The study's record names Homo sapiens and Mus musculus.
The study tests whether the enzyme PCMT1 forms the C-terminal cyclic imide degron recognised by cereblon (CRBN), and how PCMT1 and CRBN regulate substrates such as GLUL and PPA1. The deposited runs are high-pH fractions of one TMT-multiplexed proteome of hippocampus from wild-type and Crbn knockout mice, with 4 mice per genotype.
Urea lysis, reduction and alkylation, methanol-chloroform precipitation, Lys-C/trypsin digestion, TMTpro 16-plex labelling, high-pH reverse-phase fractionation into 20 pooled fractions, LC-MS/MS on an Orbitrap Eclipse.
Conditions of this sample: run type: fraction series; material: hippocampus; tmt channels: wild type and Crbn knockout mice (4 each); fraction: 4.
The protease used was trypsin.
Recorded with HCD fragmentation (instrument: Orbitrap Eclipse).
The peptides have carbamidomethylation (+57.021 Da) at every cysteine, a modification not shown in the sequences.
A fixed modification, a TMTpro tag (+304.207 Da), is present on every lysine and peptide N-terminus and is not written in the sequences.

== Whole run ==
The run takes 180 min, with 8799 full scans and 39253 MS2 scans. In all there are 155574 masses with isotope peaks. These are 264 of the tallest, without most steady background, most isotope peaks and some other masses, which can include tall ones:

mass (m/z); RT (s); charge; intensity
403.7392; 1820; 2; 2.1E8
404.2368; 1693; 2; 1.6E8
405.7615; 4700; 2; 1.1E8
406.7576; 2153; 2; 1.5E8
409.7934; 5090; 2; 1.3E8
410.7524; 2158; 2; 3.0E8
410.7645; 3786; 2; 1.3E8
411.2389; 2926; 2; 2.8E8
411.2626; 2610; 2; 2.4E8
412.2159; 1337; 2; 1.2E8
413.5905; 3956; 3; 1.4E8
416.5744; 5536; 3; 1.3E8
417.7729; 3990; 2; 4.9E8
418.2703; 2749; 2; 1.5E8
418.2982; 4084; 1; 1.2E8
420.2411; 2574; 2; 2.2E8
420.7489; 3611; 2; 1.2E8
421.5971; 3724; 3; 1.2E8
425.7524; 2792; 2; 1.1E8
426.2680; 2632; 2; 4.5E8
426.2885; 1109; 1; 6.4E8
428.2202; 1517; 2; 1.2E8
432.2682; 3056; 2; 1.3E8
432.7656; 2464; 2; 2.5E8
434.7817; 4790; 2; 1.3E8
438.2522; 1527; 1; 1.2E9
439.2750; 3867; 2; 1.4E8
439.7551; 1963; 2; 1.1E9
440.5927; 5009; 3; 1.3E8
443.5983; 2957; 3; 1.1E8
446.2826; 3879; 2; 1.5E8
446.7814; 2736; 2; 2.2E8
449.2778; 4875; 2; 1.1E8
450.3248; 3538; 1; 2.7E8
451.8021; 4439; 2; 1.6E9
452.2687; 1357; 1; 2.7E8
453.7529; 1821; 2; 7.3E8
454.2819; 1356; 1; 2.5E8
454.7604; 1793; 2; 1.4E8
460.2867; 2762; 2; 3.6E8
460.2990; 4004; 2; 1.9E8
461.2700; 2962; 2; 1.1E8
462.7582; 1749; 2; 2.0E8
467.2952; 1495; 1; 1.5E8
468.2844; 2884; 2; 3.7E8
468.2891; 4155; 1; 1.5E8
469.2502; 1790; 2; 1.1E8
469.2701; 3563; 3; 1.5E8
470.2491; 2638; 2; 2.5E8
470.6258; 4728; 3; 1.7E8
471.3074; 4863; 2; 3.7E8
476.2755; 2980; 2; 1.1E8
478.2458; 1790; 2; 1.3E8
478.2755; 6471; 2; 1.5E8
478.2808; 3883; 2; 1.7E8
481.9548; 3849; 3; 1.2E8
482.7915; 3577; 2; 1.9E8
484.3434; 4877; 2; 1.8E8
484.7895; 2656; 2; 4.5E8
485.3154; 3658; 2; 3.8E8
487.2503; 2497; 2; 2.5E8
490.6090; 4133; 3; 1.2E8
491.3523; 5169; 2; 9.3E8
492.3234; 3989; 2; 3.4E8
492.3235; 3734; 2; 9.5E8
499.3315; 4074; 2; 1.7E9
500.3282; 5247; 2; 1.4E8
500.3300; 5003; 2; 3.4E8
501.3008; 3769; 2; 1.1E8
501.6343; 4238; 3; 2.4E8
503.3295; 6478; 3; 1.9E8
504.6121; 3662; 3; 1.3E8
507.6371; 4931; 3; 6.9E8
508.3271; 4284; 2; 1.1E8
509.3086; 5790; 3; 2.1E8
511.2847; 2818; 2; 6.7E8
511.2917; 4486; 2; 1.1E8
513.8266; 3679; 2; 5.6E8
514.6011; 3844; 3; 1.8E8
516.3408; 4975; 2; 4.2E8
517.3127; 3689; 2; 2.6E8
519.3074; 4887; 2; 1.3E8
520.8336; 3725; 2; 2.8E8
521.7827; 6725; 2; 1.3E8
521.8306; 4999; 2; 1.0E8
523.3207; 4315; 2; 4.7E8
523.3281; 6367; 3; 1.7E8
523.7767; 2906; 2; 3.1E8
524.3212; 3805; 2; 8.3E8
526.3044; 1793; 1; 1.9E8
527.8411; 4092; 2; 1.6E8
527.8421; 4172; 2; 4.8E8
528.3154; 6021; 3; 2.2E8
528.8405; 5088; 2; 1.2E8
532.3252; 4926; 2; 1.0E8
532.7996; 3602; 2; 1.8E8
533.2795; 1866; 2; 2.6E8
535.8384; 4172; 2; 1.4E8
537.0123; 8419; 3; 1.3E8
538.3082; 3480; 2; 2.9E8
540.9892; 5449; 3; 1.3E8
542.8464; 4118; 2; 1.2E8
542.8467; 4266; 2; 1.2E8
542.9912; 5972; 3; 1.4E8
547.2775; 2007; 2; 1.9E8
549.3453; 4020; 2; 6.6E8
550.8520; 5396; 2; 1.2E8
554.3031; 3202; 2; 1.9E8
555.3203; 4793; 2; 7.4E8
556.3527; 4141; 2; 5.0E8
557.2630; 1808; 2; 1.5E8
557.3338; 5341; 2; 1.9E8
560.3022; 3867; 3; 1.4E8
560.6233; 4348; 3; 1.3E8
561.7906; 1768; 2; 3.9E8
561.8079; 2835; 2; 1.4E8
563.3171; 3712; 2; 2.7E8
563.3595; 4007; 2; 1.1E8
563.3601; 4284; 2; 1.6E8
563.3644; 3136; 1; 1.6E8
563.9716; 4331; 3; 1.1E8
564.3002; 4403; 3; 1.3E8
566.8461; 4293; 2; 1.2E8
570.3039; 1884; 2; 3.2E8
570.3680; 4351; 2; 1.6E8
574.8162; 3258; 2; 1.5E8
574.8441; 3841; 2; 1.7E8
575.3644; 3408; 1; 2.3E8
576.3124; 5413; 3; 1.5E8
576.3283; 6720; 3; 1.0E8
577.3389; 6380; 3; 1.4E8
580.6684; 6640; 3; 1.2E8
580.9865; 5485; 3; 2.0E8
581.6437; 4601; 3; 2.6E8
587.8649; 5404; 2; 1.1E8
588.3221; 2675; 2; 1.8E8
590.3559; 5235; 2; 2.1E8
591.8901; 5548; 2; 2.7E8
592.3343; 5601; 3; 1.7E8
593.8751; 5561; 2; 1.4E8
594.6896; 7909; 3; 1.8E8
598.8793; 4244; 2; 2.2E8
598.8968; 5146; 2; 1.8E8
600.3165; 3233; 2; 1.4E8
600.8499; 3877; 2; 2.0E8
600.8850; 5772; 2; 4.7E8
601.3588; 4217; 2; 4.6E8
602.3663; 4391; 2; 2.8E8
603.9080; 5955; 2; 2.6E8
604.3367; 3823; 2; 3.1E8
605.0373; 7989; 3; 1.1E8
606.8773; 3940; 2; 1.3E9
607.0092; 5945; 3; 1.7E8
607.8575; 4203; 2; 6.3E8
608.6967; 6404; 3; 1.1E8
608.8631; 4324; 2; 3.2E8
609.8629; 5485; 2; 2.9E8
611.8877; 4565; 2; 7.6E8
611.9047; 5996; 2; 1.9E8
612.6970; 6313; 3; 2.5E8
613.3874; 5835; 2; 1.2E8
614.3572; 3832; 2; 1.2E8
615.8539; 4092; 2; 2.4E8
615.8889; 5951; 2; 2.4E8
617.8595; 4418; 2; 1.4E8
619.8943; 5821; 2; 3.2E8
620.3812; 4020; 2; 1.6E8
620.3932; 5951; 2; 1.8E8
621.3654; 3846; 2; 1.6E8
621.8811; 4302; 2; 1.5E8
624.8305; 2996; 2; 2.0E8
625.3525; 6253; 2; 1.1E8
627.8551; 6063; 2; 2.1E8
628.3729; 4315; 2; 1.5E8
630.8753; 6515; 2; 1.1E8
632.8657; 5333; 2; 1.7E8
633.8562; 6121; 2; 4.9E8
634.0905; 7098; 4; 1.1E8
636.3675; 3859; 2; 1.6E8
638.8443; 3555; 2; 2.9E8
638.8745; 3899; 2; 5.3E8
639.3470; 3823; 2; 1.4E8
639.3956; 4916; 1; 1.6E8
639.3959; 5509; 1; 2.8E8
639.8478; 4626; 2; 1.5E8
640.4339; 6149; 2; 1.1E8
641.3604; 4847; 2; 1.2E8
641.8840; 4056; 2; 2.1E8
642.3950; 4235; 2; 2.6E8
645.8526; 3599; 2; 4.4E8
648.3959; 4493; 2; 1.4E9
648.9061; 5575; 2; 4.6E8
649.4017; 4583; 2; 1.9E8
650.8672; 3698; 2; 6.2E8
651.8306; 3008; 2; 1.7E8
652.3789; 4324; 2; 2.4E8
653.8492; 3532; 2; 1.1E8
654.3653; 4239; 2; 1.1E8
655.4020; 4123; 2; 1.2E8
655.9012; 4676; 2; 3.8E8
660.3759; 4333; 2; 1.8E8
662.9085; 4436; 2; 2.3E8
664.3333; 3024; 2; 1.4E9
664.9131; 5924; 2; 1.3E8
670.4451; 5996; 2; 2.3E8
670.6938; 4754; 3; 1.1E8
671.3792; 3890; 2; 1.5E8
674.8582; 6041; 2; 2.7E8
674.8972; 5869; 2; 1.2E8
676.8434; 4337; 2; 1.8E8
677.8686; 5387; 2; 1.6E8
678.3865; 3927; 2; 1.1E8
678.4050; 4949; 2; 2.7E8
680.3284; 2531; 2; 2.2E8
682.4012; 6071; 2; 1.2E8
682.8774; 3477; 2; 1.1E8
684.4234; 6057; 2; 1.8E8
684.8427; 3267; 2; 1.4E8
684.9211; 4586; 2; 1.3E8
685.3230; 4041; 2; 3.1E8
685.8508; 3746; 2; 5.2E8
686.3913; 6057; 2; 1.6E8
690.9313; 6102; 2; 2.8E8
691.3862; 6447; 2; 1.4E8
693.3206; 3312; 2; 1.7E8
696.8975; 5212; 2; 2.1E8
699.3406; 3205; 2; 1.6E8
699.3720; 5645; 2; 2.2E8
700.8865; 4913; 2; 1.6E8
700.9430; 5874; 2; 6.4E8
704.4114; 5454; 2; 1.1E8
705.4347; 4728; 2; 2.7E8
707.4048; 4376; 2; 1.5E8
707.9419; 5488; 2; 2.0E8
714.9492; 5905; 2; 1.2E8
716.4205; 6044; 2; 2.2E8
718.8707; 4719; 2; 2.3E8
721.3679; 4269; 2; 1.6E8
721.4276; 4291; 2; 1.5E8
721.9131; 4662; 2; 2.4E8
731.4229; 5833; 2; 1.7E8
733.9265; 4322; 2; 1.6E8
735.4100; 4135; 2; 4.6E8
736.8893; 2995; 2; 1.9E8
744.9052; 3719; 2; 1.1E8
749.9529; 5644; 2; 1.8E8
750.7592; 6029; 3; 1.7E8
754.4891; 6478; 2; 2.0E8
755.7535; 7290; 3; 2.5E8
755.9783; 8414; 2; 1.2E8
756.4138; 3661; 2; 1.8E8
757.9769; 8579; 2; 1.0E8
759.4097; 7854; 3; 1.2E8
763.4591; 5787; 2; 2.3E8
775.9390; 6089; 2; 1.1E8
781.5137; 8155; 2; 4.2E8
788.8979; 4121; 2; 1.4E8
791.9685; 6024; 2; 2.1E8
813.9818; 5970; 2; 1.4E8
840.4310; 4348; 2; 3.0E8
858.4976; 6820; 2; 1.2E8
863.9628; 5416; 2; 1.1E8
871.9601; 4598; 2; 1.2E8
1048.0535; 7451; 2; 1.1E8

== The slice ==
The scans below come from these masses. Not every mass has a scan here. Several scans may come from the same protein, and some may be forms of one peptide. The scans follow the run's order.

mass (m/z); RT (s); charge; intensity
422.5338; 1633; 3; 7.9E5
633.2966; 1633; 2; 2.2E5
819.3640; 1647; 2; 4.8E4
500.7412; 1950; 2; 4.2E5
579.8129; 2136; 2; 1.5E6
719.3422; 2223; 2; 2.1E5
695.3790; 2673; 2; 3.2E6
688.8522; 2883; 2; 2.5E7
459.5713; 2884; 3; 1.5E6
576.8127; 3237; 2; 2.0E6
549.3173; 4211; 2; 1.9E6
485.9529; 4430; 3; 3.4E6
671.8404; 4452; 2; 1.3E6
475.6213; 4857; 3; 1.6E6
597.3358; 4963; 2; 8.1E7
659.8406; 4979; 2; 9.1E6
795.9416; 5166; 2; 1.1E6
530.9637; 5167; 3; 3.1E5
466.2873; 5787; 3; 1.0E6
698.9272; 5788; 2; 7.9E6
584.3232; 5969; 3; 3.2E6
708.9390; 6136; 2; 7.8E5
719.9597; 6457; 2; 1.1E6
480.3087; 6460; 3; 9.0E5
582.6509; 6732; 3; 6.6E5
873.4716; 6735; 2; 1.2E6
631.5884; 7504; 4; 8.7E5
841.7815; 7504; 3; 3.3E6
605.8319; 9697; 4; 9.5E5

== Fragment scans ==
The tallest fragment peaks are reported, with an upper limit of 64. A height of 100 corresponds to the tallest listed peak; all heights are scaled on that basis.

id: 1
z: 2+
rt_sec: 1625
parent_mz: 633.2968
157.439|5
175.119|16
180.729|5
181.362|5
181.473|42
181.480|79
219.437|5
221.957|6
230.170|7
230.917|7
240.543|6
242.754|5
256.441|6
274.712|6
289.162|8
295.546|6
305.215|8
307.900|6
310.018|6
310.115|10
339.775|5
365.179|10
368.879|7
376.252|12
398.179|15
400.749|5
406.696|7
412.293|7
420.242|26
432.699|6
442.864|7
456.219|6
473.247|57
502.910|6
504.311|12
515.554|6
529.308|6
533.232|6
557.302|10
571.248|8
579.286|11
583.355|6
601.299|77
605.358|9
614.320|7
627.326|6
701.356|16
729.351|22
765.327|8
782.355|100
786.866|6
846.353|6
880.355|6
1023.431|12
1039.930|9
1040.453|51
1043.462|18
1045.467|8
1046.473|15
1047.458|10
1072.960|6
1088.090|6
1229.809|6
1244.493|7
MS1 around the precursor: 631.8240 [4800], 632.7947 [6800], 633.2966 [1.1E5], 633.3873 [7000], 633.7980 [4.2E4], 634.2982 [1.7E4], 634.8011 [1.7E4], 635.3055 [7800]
Peak labels: 175.119 y1 +R, 289.162 y2 +N, 846.353 y7, 420.242 b1 +D, 557.302 b2 +H, 614.320 b3 +G, 729.351 b4 +D, 365.179 b4++, 473.247 y4-CH4SO, 782.355 y7-CH4SO, 529.308 a2, 701.356 a4, 601.299 precursor-CH4SO++, 305.215 whole tag
Candidate: DHGDM[Oxidation]TNR, 90%

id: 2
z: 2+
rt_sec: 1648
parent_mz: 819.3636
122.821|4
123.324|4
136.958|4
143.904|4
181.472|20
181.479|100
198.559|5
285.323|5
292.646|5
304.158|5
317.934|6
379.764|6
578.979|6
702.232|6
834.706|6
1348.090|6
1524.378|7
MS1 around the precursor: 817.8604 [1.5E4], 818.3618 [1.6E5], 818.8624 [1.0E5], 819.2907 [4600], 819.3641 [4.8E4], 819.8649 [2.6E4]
Peak labels: no assignments
Candidate: unknown

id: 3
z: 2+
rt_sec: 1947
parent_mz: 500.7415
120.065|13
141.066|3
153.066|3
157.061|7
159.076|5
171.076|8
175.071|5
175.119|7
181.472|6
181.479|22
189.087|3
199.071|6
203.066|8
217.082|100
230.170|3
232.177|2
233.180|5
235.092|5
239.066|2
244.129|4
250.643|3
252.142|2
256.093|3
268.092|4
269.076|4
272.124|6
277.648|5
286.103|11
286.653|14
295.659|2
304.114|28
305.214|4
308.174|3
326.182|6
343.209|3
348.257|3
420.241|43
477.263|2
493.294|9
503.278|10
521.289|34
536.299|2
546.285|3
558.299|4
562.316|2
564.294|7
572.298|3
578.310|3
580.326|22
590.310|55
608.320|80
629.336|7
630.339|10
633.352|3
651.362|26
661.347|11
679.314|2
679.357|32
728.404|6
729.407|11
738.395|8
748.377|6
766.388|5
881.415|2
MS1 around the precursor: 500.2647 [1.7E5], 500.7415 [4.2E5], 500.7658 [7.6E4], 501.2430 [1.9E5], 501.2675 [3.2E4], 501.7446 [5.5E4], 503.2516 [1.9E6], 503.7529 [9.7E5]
Peak labels: 120.065 y1 +T, 235.092 y2 +D, 420.241 b1 +D, 521.289 b2 +T, 608.320 b3 +S, 679.357 b4 +A, 766.388 b5 +S, 881.415 b6 +D, 217.082 y2-H2O, 304.114 y3-H2O, 503.278 b2-H2O, 590.310 b3-H2O, 661.347 b4-H2O, 748.377 b5-H2O, 493.294 a2, 580.326 a3, 651.362 a4, 738.395 a5, 141.066 SA-H2O internal, 159.076 SA internal, 171.076 TS-H2O internal, 175.071 SD-CO internal, 189.087 TS internal, 203.066 SD internal, 305.214 whole tag
Candidate: DTSASDT, 80%; else other, 20%

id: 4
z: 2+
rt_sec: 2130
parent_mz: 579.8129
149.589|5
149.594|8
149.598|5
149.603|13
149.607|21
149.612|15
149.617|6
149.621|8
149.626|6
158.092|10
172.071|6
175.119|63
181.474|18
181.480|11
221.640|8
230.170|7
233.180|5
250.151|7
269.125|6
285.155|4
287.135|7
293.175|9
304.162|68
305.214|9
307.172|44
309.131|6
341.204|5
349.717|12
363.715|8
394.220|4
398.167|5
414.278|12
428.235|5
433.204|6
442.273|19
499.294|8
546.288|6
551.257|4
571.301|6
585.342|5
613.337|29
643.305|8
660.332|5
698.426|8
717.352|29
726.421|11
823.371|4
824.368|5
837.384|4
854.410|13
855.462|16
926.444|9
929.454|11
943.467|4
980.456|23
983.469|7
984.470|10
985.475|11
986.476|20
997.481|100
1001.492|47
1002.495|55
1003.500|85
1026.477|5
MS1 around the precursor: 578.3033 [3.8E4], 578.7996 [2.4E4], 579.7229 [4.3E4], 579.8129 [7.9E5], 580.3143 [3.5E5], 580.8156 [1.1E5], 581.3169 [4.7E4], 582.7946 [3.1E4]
Peak labels: 175.119 y1 +R, 304.162 y2 +E, 433.204 y3 +E, 546.288 y4 +I, 660.332 y5 +N, 717.352 y6 +G, 442.273 b1 +H, 499.294 b2 +G, 613.337 b3 +N, 726.421 b4 +I, 363.715 b4++, 855.462 b5 +E, 428.235 b5++, 158.092 y1-NH3, 287.135 y2-NH3, 643.305 y5-NH3, 414.278 a1, 585.342 a3, 698.426 a4, 571.301 precursor-NH3++, 285.155 GNI internal, 305.214 whole tag
Candidate: HGNIEER, 99%

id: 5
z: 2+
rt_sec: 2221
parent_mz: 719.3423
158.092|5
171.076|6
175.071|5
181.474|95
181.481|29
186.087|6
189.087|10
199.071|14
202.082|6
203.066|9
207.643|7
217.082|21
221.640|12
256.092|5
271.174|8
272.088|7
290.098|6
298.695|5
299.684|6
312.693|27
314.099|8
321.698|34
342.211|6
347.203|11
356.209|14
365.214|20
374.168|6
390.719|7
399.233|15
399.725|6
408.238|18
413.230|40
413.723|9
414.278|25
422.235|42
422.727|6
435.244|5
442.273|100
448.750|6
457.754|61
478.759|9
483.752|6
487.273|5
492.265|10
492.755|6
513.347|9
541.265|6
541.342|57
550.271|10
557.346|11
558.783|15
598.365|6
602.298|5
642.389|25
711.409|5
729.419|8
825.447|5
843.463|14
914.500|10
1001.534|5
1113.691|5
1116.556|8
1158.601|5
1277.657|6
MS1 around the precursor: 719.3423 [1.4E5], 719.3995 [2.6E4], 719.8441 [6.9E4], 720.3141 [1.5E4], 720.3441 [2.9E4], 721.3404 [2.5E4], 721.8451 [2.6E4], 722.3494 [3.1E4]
Peak labels: 442.273 b1 +H, 541.342 b2 +V, 642.389 b3 +T, 729.419 b4 +S, 843.463 b5 +N, 422.235 b5++, 914.500 b6 +A, 457.754 b6++, 1001.534 b7 +S, 1116.556 b8 +D, 558.783 b8++, 602.298 b9++ +S, 217.082 y2-H2O, 711.409 b4-H2O, 825.447 b5-H2O, 413.230 b5-H2O++, 413.723 b5-NH3++, 448.750 b6-H2O++, 492.265 b7-H2O++, 492.755 b7-NH3++, 550.271 b8-NH3++, 414.278 a1, 513.347 a2, 158.092 NA-CO internal, 171.076 TS-H2O internal, 175.071 SD-CO internal, 186.087 NA internal, 189.087 TS internal, 202.082 SN internal, 203.066 SD internal, 272.088 SDS-H2O internal, 290.098 SDS internal, 374.168 TSNA internal
Candidate: HVTSNASDSES, 99%

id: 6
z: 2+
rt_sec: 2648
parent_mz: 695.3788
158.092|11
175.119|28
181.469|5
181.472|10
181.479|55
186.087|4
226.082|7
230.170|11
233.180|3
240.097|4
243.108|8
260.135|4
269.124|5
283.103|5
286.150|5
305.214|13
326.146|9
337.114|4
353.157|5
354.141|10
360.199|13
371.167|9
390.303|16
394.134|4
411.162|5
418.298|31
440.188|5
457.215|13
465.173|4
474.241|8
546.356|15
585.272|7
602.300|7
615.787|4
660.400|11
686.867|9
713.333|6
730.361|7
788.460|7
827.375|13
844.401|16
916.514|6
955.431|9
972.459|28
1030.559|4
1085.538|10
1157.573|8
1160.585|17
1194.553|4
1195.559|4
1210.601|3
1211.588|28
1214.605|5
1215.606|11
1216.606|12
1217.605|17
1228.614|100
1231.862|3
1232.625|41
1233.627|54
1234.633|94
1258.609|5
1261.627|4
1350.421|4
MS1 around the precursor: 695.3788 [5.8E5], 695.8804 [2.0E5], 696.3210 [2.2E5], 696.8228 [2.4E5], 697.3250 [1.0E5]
Peak labels: 175.119 y1 +R, 360.199 y3 +GQ, 474.241 y4 +N, 602.300 y5 +Q, 730.361 y6 +Q, 844.401 y7 +N, 972.459 y8 +Q, 418.298 b1 +L, 546.356 b2 +Q, 660.400 b3 +N, 788.460 b4 +Q, 916.514 b5 +Q, 1030.559 b6 +N, 158.092 y1-NH3, 286.150 y2-NH3, 457.215 y4-NH3, 585.272 y5-NH3, 713.333 y6-NH3, 827.375 y7-NH3, 955.431 y8-NH3, 390.303 a1, 686.867 precursor-NH3++, 371.167 QNQ internal, 305.214 whole tag
Candidate: LQNQQNGQR, 99%

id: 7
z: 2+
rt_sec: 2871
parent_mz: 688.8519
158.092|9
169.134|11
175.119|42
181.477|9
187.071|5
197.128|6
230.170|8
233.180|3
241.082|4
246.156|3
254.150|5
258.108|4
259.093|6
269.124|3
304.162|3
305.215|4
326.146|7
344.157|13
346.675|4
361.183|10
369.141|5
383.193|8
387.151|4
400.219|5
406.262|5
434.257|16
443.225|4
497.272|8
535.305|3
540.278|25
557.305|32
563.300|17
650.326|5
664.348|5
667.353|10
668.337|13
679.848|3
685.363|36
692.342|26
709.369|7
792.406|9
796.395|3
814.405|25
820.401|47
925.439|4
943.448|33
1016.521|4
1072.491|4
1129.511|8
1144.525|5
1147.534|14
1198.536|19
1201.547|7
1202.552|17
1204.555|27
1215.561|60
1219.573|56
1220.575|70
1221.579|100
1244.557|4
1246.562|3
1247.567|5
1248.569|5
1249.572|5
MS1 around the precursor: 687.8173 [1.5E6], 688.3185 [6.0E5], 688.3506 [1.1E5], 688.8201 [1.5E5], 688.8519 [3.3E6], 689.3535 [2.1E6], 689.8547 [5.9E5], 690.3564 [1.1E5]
Peak labels: 175.119 y1 +R, 304.162 y2 +E, 361.183 y3 +G, 557.305 y5 +PV, 685.363 y6 +Q, 814.405 y7 +E, 943.448 y8 +E, 434.257 b1 +E, 563.300 b2 +E, 692.342 b3 +E, 820.401 b4 +Q, 1016.521 b6 +PV, 158.092 y1-NH3, 344.157 y3-NH3, 443.225 y4-NH3, 540.278 y5-NH3, 667.353 y6-H2O, 668.337 y6-NH3, 796.395 y7-H2O, 925.439 y8-H2O, 406.262 a1, 535.305 a2, 664.348 a3, 792.406 a4, 679.848 precursor-H2O++, 169.134 PV-CO internal, 187.071 GE internal, 197.128 PV internal, 241.082 EE-H2O internal, 254.150 PVG internal, 258.108 EQ internal, 259.093 EE internal, 369.141 EEQ-H2O internal, 383.193 PVGE internal, 387.151 EEQ internal, 305.215 whole tag
Candidate: EEEQPVGER, 99%

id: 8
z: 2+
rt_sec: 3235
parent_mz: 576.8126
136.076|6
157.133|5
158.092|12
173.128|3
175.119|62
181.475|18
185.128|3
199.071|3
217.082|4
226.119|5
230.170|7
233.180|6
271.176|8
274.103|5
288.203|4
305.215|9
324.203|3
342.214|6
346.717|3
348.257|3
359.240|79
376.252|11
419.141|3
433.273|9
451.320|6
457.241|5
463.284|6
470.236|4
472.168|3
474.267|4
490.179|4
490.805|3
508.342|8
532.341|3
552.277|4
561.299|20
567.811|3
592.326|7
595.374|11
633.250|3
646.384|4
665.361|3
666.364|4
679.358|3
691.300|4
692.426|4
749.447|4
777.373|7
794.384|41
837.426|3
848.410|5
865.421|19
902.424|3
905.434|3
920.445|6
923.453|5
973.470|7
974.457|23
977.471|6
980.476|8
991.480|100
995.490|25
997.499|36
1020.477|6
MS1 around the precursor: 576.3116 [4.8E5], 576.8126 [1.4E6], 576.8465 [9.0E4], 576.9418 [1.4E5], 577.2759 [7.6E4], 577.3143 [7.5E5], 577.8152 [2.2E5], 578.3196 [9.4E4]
Peak labels: 175.119 y1 +R, 288.203 y2 +L, 359.240 y3 +A, 474.267 y4 +D, 561.299 y5 +S, 777.373 y7 +SE, 376.252 b1 +A, 463.284 b2 +S, 592.326 b3 +E, 679.358 b4 +S, 794.384 b5 +D, 865.421 b6 +A, 158.092 y1-NH3, 271.176 y2-NH3, 342.214 y3-NH3, 457.241 y4-NH3, 348.257 a1, 837.426 a6, 567.811 precursor-H2O++, 157.133 AL-CO internal, 185.128 AL internal, 199.071 SE-H2O internal, 217.082 SE internal, 274.103 SDA internal, 419.141 SESD internal, 305.215 whole tag
Candidate: ASESDALR, 99%

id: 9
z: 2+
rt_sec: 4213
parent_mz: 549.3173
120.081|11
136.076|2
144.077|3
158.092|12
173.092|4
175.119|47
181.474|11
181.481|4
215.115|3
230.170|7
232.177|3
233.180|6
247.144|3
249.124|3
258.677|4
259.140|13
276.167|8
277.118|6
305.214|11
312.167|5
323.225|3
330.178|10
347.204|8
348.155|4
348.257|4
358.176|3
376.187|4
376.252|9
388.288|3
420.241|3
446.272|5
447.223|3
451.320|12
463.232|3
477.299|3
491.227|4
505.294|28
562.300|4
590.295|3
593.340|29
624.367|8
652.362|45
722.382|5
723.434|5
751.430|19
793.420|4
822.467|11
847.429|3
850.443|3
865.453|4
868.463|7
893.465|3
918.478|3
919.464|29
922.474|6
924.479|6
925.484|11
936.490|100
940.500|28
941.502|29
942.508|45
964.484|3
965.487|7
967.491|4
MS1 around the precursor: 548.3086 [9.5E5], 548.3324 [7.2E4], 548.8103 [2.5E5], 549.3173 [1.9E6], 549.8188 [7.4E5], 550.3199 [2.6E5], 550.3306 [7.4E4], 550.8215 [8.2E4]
Peak labels: 175.119 y1 +R, 276.167 y2 +T, 347.204 y3 +A, 446.272 y4 +V, 593.340 y5 +F, 722.382 y6 +E, 376.252 b1 +A, 505.294 b2 +E, 652.362 b3 +F, 751.430 b4 +V, 822.467 b5 +A, 158.092 y1-NH3, 259.140 y2-NH3, 330.178 y3-NH3, 348.257 a1, 477.299 a2, 624.367 a3, 723.434 a4, 358.176 EFV-H2O internal, 376.187 EFV internal, 447.223 EFVA internal, 120.081 Imm-F, 305.214 whole tag
Candidate: AEFVATR, 99%

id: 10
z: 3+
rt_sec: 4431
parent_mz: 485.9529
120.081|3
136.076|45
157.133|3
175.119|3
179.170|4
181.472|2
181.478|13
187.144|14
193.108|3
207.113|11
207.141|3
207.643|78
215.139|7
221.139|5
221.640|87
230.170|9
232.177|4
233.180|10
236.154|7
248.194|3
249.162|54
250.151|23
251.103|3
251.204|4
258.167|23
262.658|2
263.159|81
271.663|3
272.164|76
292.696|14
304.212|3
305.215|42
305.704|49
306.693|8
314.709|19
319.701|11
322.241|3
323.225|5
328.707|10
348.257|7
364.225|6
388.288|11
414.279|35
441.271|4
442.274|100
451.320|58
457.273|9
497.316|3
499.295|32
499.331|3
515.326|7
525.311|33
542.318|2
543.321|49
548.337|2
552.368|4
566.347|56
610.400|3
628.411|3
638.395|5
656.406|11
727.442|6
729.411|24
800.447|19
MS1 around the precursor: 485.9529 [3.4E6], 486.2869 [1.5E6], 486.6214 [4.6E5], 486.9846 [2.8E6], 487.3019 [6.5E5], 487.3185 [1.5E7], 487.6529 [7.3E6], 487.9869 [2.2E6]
Peak labels: 451.320 y1 +K, 566.347 y2 +D, 729.411 y3 +Y, 800.447 y4 +A, 457.273 y5++ +L, 442.274 b1 +H, 221.640 b1++, 543.321 b2 +T, 272.164 b2++, 656.406 b3 +L, 328.707 b3++, 727.442 b4 +A, 364.225 b4++, 548.337 y2-H2O, 525.311 b2-H2O, 263.159 b2-H2O++, 638.395 b3-H2O, 319.701 b3-H2O++, 414.279 a1, 515.326 a2, 628.411 a3, 187.144 TL-CO internal, 215.139 TL internal, 136.076 Imm-Y, 305.215 whole tag
Candidate: HTLAYDK, 99%

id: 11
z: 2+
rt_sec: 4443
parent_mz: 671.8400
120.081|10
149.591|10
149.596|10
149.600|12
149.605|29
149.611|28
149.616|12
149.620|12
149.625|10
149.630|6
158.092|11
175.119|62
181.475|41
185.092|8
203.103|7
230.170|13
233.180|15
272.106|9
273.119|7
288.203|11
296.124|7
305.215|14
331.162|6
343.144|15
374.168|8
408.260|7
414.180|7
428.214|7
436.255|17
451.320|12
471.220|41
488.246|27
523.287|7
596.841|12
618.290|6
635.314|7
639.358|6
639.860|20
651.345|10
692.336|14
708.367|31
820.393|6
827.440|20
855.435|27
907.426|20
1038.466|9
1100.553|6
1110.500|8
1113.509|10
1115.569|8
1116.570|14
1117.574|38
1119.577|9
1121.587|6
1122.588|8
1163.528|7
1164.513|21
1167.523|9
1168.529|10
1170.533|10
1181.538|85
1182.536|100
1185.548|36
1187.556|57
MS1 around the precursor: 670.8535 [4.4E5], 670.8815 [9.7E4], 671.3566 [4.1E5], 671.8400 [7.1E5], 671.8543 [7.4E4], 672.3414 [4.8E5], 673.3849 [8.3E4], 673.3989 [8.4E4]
Peak labels: 175.119 y1 +R, 488.246 y4 +PSE, 635.314 y5 +F, 692.336 y6 +G, 820.393 y7 +Q, 907.426 y8 +S, 436.255 b1 +M, 523.287 b2 +S, 651.345 b3 +Q, 708.367 b4 +G, 855.435 b5 +F, 158.092 y1-NH3, 374.168 y3-NH3, 471.220 y4-NH3, 618.290 y5-NH3, 408.260 a1, 827.440 a5, 273.119 SQG internal, 120.081 Imm-F, 305.215 whole tag
Candidate: MSQGFPSER, 99%

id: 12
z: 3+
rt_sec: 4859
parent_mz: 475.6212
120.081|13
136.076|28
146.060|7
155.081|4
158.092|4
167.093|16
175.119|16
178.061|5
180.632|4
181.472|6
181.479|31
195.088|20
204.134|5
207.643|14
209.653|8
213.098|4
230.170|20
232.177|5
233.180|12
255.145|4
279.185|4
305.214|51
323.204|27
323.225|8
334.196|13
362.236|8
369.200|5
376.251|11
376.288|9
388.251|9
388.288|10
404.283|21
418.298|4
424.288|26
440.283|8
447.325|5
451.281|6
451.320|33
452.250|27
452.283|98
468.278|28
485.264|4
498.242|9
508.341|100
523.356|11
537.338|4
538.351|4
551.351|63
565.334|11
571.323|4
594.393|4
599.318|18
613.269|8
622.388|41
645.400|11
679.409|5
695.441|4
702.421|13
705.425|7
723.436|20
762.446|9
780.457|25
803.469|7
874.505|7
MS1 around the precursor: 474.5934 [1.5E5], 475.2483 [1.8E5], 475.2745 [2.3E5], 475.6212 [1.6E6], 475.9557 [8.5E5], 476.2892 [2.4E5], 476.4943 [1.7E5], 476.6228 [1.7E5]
Peak labels: 451.320 y1 +K, 508.341 y2 +G, 645.400 y3 +H, 323.204 y3++, 702.421 y4 +G, 803.469 y5 +T, 874.505 y6 +A, 452.283 b1 +F, 551.351 b2 +V, 622.388 b3 +A, 723.436 b4 +T, 780.457 b5 +G, 705.425 b4-H2O, 762.446 b5-H2O, 424.288 a1, 523.356 a2, 594.393 a3, 695.441 a4, 167.093 GH-CO internal, 195.088 GH internal, 120.081 Imm-F, 305.214 whole tag
Candidate: FVATGHGK, 99%

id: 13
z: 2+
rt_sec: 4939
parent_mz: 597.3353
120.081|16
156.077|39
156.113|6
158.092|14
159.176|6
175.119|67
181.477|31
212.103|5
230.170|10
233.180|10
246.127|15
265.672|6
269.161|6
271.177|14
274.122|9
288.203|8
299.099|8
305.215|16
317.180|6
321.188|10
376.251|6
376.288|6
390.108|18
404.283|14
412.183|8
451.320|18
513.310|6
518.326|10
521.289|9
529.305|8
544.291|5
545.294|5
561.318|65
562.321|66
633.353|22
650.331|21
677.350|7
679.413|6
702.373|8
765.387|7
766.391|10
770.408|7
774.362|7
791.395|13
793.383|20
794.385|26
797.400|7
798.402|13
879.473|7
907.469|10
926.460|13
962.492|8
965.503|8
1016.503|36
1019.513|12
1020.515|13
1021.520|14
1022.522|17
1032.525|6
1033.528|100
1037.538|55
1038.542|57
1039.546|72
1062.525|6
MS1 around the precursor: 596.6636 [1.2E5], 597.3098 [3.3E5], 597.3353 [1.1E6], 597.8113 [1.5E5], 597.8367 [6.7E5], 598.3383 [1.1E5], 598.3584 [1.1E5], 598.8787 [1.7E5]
Peak labels: 175.119 y1 +R, 288.203 y2 +L, 561.318 y4 +CI, 404.283 b1 +V, 518.326 b2 +N, 633.353 b3 +D, 793.383 b4 +C, 158.092 y1-NH3, 271.177 y2-NH3, 544.291 y4-NH3, 376.288 a1, 765.387 a4, 390.108 NDC internal, 305.215 whole tag
Candidate: VNDCILR, 99%

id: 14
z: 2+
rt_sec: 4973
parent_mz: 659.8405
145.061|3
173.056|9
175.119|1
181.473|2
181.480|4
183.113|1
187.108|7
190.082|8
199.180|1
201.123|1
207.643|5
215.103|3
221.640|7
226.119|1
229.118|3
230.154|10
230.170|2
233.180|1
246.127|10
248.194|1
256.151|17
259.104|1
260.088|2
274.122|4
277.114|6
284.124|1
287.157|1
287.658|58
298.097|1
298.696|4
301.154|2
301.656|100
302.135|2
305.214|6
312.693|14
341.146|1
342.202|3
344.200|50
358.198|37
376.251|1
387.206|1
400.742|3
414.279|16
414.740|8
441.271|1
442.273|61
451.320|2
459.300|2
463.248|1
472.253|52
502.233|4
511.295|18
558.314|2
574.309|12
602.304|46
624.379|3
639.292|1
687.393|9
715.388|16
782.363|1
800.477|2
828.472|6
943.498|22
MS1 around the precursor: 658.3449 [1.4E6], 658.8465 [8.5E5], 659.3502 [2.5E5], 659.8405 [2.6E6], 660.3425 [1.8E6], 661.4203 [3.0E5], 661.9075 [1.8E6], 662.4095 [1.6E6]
Peak labels: 190.082 y2 +GN, 277.114 y3 +S, 442.273 b1 +H, 602.304 b2 +C, 715.388 b3 +I, 828.472 b4 +L, 414.740 b4++, 943.498 b5 +D, 472.253 b5++, 173.056 y2-NH3, 259.104 y3-H2O, 260.088 y3-NH3, 463.248 b5-H2O++, 414.279 a1, 574.309 a2, 687.393 a3, 800.477 a4, 145.061 SG internal, 187.108 VS internal, 201.123 LD-CO internal, 215.103 DV internal, 229.118 LD internal, 246.127 CI-CO internal, 274.122 CI internal, 284.124 DVS-H2O internal, 302.135 DVS internal, 342.202 ILD internal, 387.206 CIL internal, 441.271 ILDV internal, 502.233 CILD internal, 305.214 whole tag
Candidate: HCILDVSGN, 99%

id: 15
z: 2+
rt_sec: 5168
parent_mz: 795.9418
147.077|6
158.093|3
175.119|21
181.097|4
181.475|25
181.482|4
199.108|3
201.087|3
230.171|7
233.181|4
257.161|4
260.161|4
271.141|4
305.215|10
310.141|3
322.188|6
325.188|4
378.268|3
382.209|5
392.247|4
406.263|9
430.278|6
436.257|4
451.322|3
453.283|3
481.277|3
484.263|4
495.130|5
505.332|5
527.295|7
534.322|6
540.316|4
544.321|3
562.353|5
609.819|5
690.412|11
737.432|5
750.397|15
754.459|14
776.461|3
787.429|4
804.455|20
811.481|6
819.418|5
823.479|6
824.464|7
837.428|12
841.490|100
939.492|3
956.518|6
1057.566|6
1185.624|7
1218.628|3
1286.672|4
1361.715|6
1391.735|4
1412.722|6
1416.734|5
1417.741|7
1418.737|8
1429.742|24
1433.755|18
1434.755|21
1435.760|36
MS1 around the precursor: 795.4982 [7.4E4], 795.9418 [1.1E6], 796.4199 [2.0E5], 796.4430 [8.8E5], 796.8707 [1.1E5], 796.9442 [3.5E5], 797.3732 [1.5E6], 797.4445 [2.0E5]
Peak labels: 175.119 y1 +R, 430.278 y4 +GVV, 544.321 y5 +N, 754.459 y7 +PL, 841.490 y8 +S, 956.518 y9 +D, 1057.566 y10 +T, 1185.624 y11 +Q, 406.263 b1 +T, 534.322 b2 +Q, 750.397 b4 +TD, 837.428 b5 +S, 1218.628 b9, 158.093 y1-NH3, 257.161 y2-NH3, 527.295 y5-NH3, 737.432 y7-NH3, 823.479 y8-H2O, 824.464 y8-NH3, 939.492 y9-NH3, 819.418 b5-H2O, 378.268 a1, 787.429 precursor-NH3++, 271.141 NGV internal, 325.188 PLN internal, 382.209 PLNG internal, 481.277 PLNGV internal, 305.215 whole tag
Candidate: TQTDSPLNGVVR, 99%

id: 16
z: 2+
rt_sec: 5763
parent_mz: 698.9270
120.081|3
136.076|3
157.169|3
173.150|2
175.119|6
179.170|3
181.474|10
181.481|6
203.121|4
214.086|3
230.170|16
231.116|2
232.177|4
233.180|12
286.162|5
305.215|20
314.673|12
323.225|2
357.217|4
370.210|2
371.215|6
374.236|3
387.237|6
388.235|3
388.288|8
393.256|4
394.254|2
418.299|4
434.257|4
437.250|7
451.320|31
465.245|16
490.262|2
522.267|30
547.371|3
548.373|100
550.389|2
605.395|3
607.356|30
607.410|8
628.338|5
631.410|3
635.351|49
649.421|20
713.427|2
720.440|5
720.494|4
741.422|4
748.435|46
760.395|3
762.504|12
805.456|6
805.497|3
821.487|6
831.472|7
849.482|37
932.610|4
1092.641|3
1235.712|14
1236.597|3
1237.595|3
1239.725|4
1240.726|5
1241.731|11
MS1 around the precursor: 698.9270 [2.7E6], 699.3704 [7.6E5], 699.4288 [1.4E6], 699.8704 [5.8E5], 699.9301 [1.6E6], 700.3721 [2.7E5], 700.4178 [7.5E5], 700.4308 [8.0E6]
Peak labels: 451.320 y1 +K, 548.373 y2 +P, 649.421 y3 +T, 762.504 y4 +L, 932.610 y6 +GI, 465.245 b1 +C, 522.267 b2 +G, 635.351 b3 +I, 748.435 b4 +L, 849.482 b5 +T, 631.410 y3-H2O, 831.472 b5-H2O, 437.250 a1, 607.356 a3, 720.440 a4, 821.487 a5, 305.215 whole tag
Candidate: CGILTPK, 99%

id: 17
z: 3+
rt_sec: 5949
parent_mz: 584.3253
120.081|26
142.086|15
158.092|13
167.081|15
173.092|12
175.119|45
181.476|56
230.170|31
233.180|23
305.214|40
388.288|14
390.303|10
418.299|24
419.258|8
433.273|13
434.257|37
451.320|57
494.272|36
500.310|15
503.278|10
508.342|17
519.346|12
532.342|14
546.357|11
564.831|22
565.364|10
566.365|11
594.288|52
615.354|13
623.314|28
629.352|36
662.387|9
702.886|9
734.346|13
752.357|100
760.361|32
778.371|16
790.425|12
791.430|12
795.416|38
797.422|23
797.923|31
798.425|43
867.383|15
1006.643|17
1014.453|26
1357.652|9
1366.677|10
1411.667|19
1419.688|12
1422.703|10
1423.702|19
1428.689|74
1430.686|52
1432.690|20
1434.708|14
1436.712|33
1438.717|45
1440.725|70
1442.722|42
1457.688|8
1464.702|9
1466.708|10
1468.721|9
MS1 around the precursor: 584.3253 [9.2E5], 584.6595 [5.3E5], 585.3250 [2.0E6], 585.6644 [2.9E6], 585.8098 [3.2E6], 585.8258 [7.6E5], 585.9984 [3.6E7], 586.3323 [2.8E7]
Peak labels: 175.119 y1 +R, 494.272 y4 +FTA, 623.314 y5 +E, 752.357 y6 +E, 867.383 y7 +D, 1014.453 y8 +F, 500.310 b3++ +KFD, 564.831 b4++ +E, 629.352 b5++ +E, 702.886 b6++ +F, 158.092 y1-NH3, 734.346 y6-H2O, 120.081 Imm-F, 305.214 whole tag
Candidate: KFDEEFTAR, 99%

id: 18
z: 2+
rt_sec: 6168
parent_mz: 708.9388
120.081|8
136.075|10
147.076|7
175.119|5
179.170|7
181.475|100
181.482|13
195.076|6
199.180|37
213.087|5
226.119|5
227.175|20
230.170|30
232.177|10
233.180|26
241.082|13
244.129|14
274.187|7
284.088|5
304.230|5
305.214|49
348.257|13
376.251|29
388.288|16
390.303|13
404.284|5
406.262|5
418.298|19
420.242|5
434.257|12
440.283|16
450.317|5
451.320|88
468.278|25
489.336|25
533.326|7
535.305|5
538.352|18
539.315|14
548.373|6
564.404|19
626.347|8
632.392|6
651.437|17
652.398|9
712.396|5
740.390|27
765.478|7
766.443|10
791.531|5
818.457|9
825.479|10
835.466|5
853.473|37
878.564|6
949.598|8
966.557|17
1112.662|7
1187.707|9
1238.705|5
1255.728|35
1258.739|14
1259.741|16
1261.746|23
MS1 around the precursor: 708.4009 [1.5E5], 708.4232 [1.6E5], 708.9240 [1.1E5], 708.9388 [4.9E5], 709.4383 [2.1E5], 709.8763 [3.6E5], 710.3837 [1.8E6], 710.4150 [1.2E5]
Peak labels: 451.320 y1 +K, 564.404 y2 +L, 791.531 y4 +NL, 878.564 y5 +S, 949.598 y6 +A, 468.278 b1 +Y, 539.315 b2 +A, 626.347 b3 +S, 740.390 b4 +N, 853.473 b5 +L, 966.557 b6 +L, 835.466 b5-H2O, 440.283 a1, 712.396 a4, 825.479 a5, 136.075 Imm-Y, 305.214 whole tag
Candidate: YASNLLK, 90%

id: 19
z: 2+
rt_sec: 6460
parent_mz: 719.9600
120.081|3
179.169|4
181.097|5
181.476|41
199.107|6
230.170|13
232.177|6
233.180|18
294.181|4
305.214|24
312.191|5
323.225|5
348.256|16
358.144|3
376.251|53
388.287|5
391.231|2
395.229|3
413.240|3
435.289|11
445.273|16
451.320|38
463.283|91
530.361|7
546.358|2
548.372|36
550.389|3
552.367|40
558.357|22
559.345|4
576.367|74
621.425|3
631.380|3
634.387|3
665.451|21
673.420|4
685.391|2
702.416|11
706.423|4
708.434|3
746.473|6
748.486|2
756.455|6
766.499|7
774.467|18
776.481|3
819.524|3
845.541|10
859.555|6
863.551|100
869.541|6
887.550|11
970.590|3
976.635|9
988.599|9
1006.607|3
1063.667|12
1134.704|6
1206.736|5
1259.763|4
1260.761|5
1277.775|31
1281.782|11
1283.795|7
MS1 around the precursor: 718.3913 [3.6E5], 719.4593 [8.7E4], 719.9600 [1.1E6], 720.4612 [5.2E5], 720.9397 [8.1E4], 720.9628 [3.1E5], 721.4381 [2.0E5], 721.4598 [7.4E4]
Peak labels: 451.320 y1 +K, 552.367 y2 +T, 665.451 y3 +L, 766.499 y4 +T, 863.551 y5 +P, 976.635 y6 +L, 1063.667 y7 +S, 376.251 b1 +A, 463.283 b2 +S, 576.367 b3 +L, 673.420 b4 +P, 774.467 b5 +T, 887.550 b6 +L, 988.599 b7 +T, 748.486 y4-H2O, 845.541 y5-H2O, 445.273 b2-H2O, 558.357 b3-H2O, 756.455 b5-H2O, 869.541 b6-H2O, 970.590 b7-H2O, 348.256 a1, 435.289 a2, 548.372 a3, 746.473 a5, 859.555 a6, 181.097 PT-H2O internal, 199.107 PT internal, 294.181 LPT-H2O internal, 312.191 LPT internal, 413.240 PTLT internal, 305.214 whole tag
Candidate: ASLPTLTK, 99%

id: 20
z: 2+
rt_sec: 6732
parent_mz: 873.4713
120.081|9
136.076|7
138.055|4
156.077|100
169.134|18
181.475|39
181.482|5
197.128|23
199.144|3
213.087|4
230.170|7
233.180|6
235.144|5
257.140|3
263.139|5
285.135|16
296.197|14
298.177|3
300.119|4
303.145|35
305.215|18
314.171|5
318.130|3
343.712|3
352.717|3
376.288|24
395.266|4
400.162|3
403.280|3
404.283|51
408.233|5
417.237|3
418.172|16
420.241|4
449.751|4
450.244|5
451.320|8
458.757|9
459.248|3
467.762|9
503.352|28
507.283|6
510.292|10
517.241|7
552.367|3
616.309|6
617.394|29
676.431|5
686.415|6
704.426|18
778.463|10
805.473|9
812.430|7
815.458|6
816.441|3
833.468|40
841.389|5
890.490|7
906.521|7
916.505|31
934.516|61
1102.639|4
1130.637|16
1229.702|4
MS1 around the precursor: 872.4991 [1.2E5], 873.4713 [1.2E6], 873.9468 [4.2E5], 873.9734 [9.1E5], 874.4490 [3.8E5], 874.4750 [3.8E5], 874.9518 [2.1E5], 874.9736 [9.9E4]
Peak labels: 156.077 y1 +H, 303.145 y2 +F, 418.172 y3 +D, 517.241 y4 +V, 616.309 y5 +V, 812.430 y7 +PV, 404.283 b1 +V, 503.352 b2 +V, 617.394 b3 +N, 704.426 b4 +S, 833.468 b5 +E, 934.516 b6 +T, 1130.637 b8 +PV, 1229.702 b9 +V, 285.135 y2-H2O, 400.162 y3-H2O, 686.415 b4-H2O, 815.458 b5-H2O, 816.441 b5-NH3, 916.505 b6-H2O, 376.288 a1, 676.431 a4, 805.473 a5, 906.521 a6, 1102.639 a8, 169.134 PV-CO internal, 197.128 PV internal, 199.144 VV internal, 296.197 PVV internal, 298.177 TPV internal, 300.119 SET-H2O internal, 314.171 VVD internal, 318.130 SET internal, 395.266 PVVV internal, 510.292 PVVVD internal, 120.081 Imm-F, 305.215 whole tag
Candidate: VVNSETPVVVDFH, 99%

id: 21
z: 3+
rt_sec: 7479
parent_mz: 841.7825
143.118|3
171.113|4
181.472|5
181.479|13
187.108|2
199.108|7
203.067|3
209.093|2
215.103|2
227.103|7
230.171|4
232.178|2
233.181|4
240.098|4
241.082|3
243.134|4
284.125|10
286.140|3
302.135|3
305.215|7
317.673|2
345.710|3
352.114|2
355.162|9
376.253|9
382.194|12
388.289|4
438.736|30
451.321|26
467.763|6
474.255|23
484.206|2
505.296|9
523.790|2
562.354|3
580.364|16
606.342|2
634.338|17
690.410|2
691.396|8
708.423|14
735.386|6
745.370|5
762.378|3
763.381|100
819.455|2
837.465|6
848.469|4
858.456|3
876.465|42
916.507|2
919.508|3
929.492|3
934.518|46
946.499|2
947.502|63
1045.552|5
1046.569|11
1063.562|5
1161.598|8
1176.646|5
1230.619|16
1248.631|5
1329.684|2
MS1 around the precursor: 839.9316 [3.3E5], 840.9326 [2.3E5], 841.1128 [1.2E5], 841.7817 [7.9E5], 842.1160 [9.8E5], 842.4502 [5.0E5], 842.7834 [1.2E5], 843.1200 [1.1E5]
Peak labels: 451.321 y1 +K, 580.364 y2 +E, 708.423 y3 +Q, 837.465 y4 +E, 934.518 y5 +P, 467.763 y5++, 1063.562 y6 +E, 1176.646 y7 +L, 376.253 b1 +A, 505.296 b2 +E, 634.338 b3 +E, 763.381 b4 +E, 876.465 b5 +L, 947.502 b6 +A, 1046.569 b7 +V, 1161.598 b8 +D, 1248.631 b9 +S, 562.354 y2-H2O, 690.410 y3-H2O, 691.396 y3-NH3, 345.710 y3-H2O++, 819.455 y4-H2O, 916.507 y5-H2O, 1045.552 y6-H2O, 745.370 b4-H2O, 858.456 b5-H2O, 929.492 b6-H2O, 1230.619 b9-H2O, 1329.684 b10-H2O, 606.342 a3, 735.386 a4, 848.469 a5, 919.508 a6, 143.118 AV-CO internal, 171.113 AV internal, 187.108 SV internal, 199.108 EP-CO internal, 203.067 DS internal, 209.093 EP-H2O internal, 215.103 VD internal, 227.103 EP internal, 243.134 EL internal, 284.125 VDS-H2O internal, 286.140 AVD internal, 302.135 VDS internal, 355.162 PEQ internal, 484.206 EPEQ internal, 305.215 whole tag
Candidate: AEEELAVDSVLEPEQEK, 99%

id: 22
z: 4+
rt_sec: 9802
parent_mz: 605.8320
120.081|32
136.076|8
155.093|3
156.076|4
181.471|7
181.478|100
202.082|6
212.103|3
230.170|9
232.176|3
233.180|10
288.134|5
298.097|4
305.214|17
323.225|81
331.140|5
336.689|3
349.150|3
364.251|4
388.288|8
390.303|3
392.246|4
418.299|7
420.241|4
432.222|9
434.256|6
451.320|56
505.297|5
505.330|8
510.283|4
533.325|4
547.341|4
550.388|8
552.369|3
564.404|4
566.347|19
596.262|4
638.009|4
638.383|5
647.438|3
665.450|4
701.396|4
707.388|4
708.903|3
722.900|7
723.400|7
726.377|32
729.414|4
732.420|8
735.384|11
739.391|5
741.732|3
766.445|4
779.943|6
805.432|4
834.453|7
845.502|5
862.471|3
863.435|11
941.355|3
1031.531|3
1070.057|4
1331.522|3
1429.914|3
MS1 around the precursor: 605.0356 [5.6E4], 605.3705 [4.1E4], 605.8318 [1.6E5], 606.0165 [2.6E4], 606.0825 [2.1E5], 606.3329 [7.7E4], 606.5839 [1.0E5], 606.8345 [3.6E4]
Peak labels: no assignments
Candidate: no confident match

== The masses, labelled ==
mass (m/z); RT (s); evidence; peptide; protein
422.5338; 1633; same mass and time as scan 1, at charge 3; DHGDM[Oxidation]TNR; Prpf8
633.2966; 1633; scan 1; DHGDM[Oxidation]TNR; Prpf8
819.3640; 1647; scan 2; unassigned; -
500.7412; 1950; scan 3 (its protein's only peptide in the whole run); DTSASDT (uncertain); Psd2, if the peptide is right (rests on one peptide)
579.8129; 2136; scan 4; HGNIEER; Ppfia2 (or a close relative)
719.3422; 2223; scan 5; HVTSNASDSES; Dlg1
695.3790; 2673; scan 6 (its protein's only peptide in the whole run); LQNQQNGQR; Slc25a22 (rests on one peptide)
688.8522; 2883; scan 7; EEEQPVGER; Ccsap
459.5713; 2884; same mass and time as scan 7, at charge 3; EEEQPVGER; Ccsap
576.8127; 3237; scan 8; ASESDALR; Eif4g3
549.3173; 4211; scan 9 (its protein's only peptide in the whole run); AEFVATR; Vps35l (rests on one peptide)
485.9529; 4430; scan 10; HTLAYDK; Prpf8
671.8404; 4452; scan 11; MSQGFPSER; Eif4g3
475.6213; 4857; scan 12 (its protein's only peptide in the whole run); FVATGHGK; Lsp1 (rests on one peptide)
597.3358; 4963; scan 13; VNDCILR; Dlg1 (or a close relative)
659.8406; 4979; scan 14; HCILDVSGN; Dlg1 (or a close relative)
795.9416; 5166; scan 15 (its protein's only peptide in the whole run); TQTDSPLNGVVR; Vcam1 (rests on one peptide)
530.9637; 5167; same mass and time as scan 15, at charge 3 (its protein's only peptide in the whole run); TQTDSPLNGVVR; Vcam1 (rests on one peptide)
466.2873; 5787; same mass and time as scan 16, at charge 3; CGILTPK; Atp2b4
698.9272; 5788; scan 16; CGILTPK; Atp2b4
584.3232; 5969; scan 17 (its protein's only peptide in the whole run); KFDEEFTAR; Diaph2 (rests on one peptide)
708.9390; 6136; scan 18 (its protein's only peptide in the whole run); YASNLLK; Dvl3 (rests on one peptide)
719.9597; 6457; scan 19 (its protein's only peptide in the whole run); ASLPTLTK; Phc2 (rests on one peptide)
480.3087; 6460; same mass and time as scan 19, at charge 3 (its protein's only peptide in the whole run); ASLPTLTK; Phc2 (rests on one peptide)
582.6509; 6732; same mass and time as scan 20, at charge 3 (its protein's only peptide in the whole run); VVNSETPVVVDFH; Txn2 (rests on one peptide)
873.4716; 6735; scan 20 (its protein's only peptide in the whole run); VVNSETPVVVDFH; Txn2 (rests on one peptide)
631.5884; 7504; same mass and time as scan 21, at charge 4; AEEELAVDSVLEPEQEK; Eif4g3
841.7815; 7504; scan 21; AEEELAVDSVLEPEQEK; Eif4g3
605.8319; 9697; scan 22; unassigned; -

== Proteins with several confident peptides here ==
- Scans 1 and 10: 2 peptides of Pre-mRNA-processing-splicing factor 8 (Prpf8, Q99PV0). These scans cover residues 72-79 and 1428-1434 of its 2335 residues.
- Scans 5, 13 and 14: 3 peptides of Disks large homolog 1 (Dlg1, Q811D0). These scans cover residues 272-278, 682-692 and 806-814 of its 905 residues. 2 of the peptides could also come from a close relative.
- Scans 8, 11 and 21: 3 peptides of Eukaryotic translation initiation factor 4 gamma 3 (Eif4g3, Q80XI3). These scans cover residues 526-551 and 1080-1087 of its 1579 residues.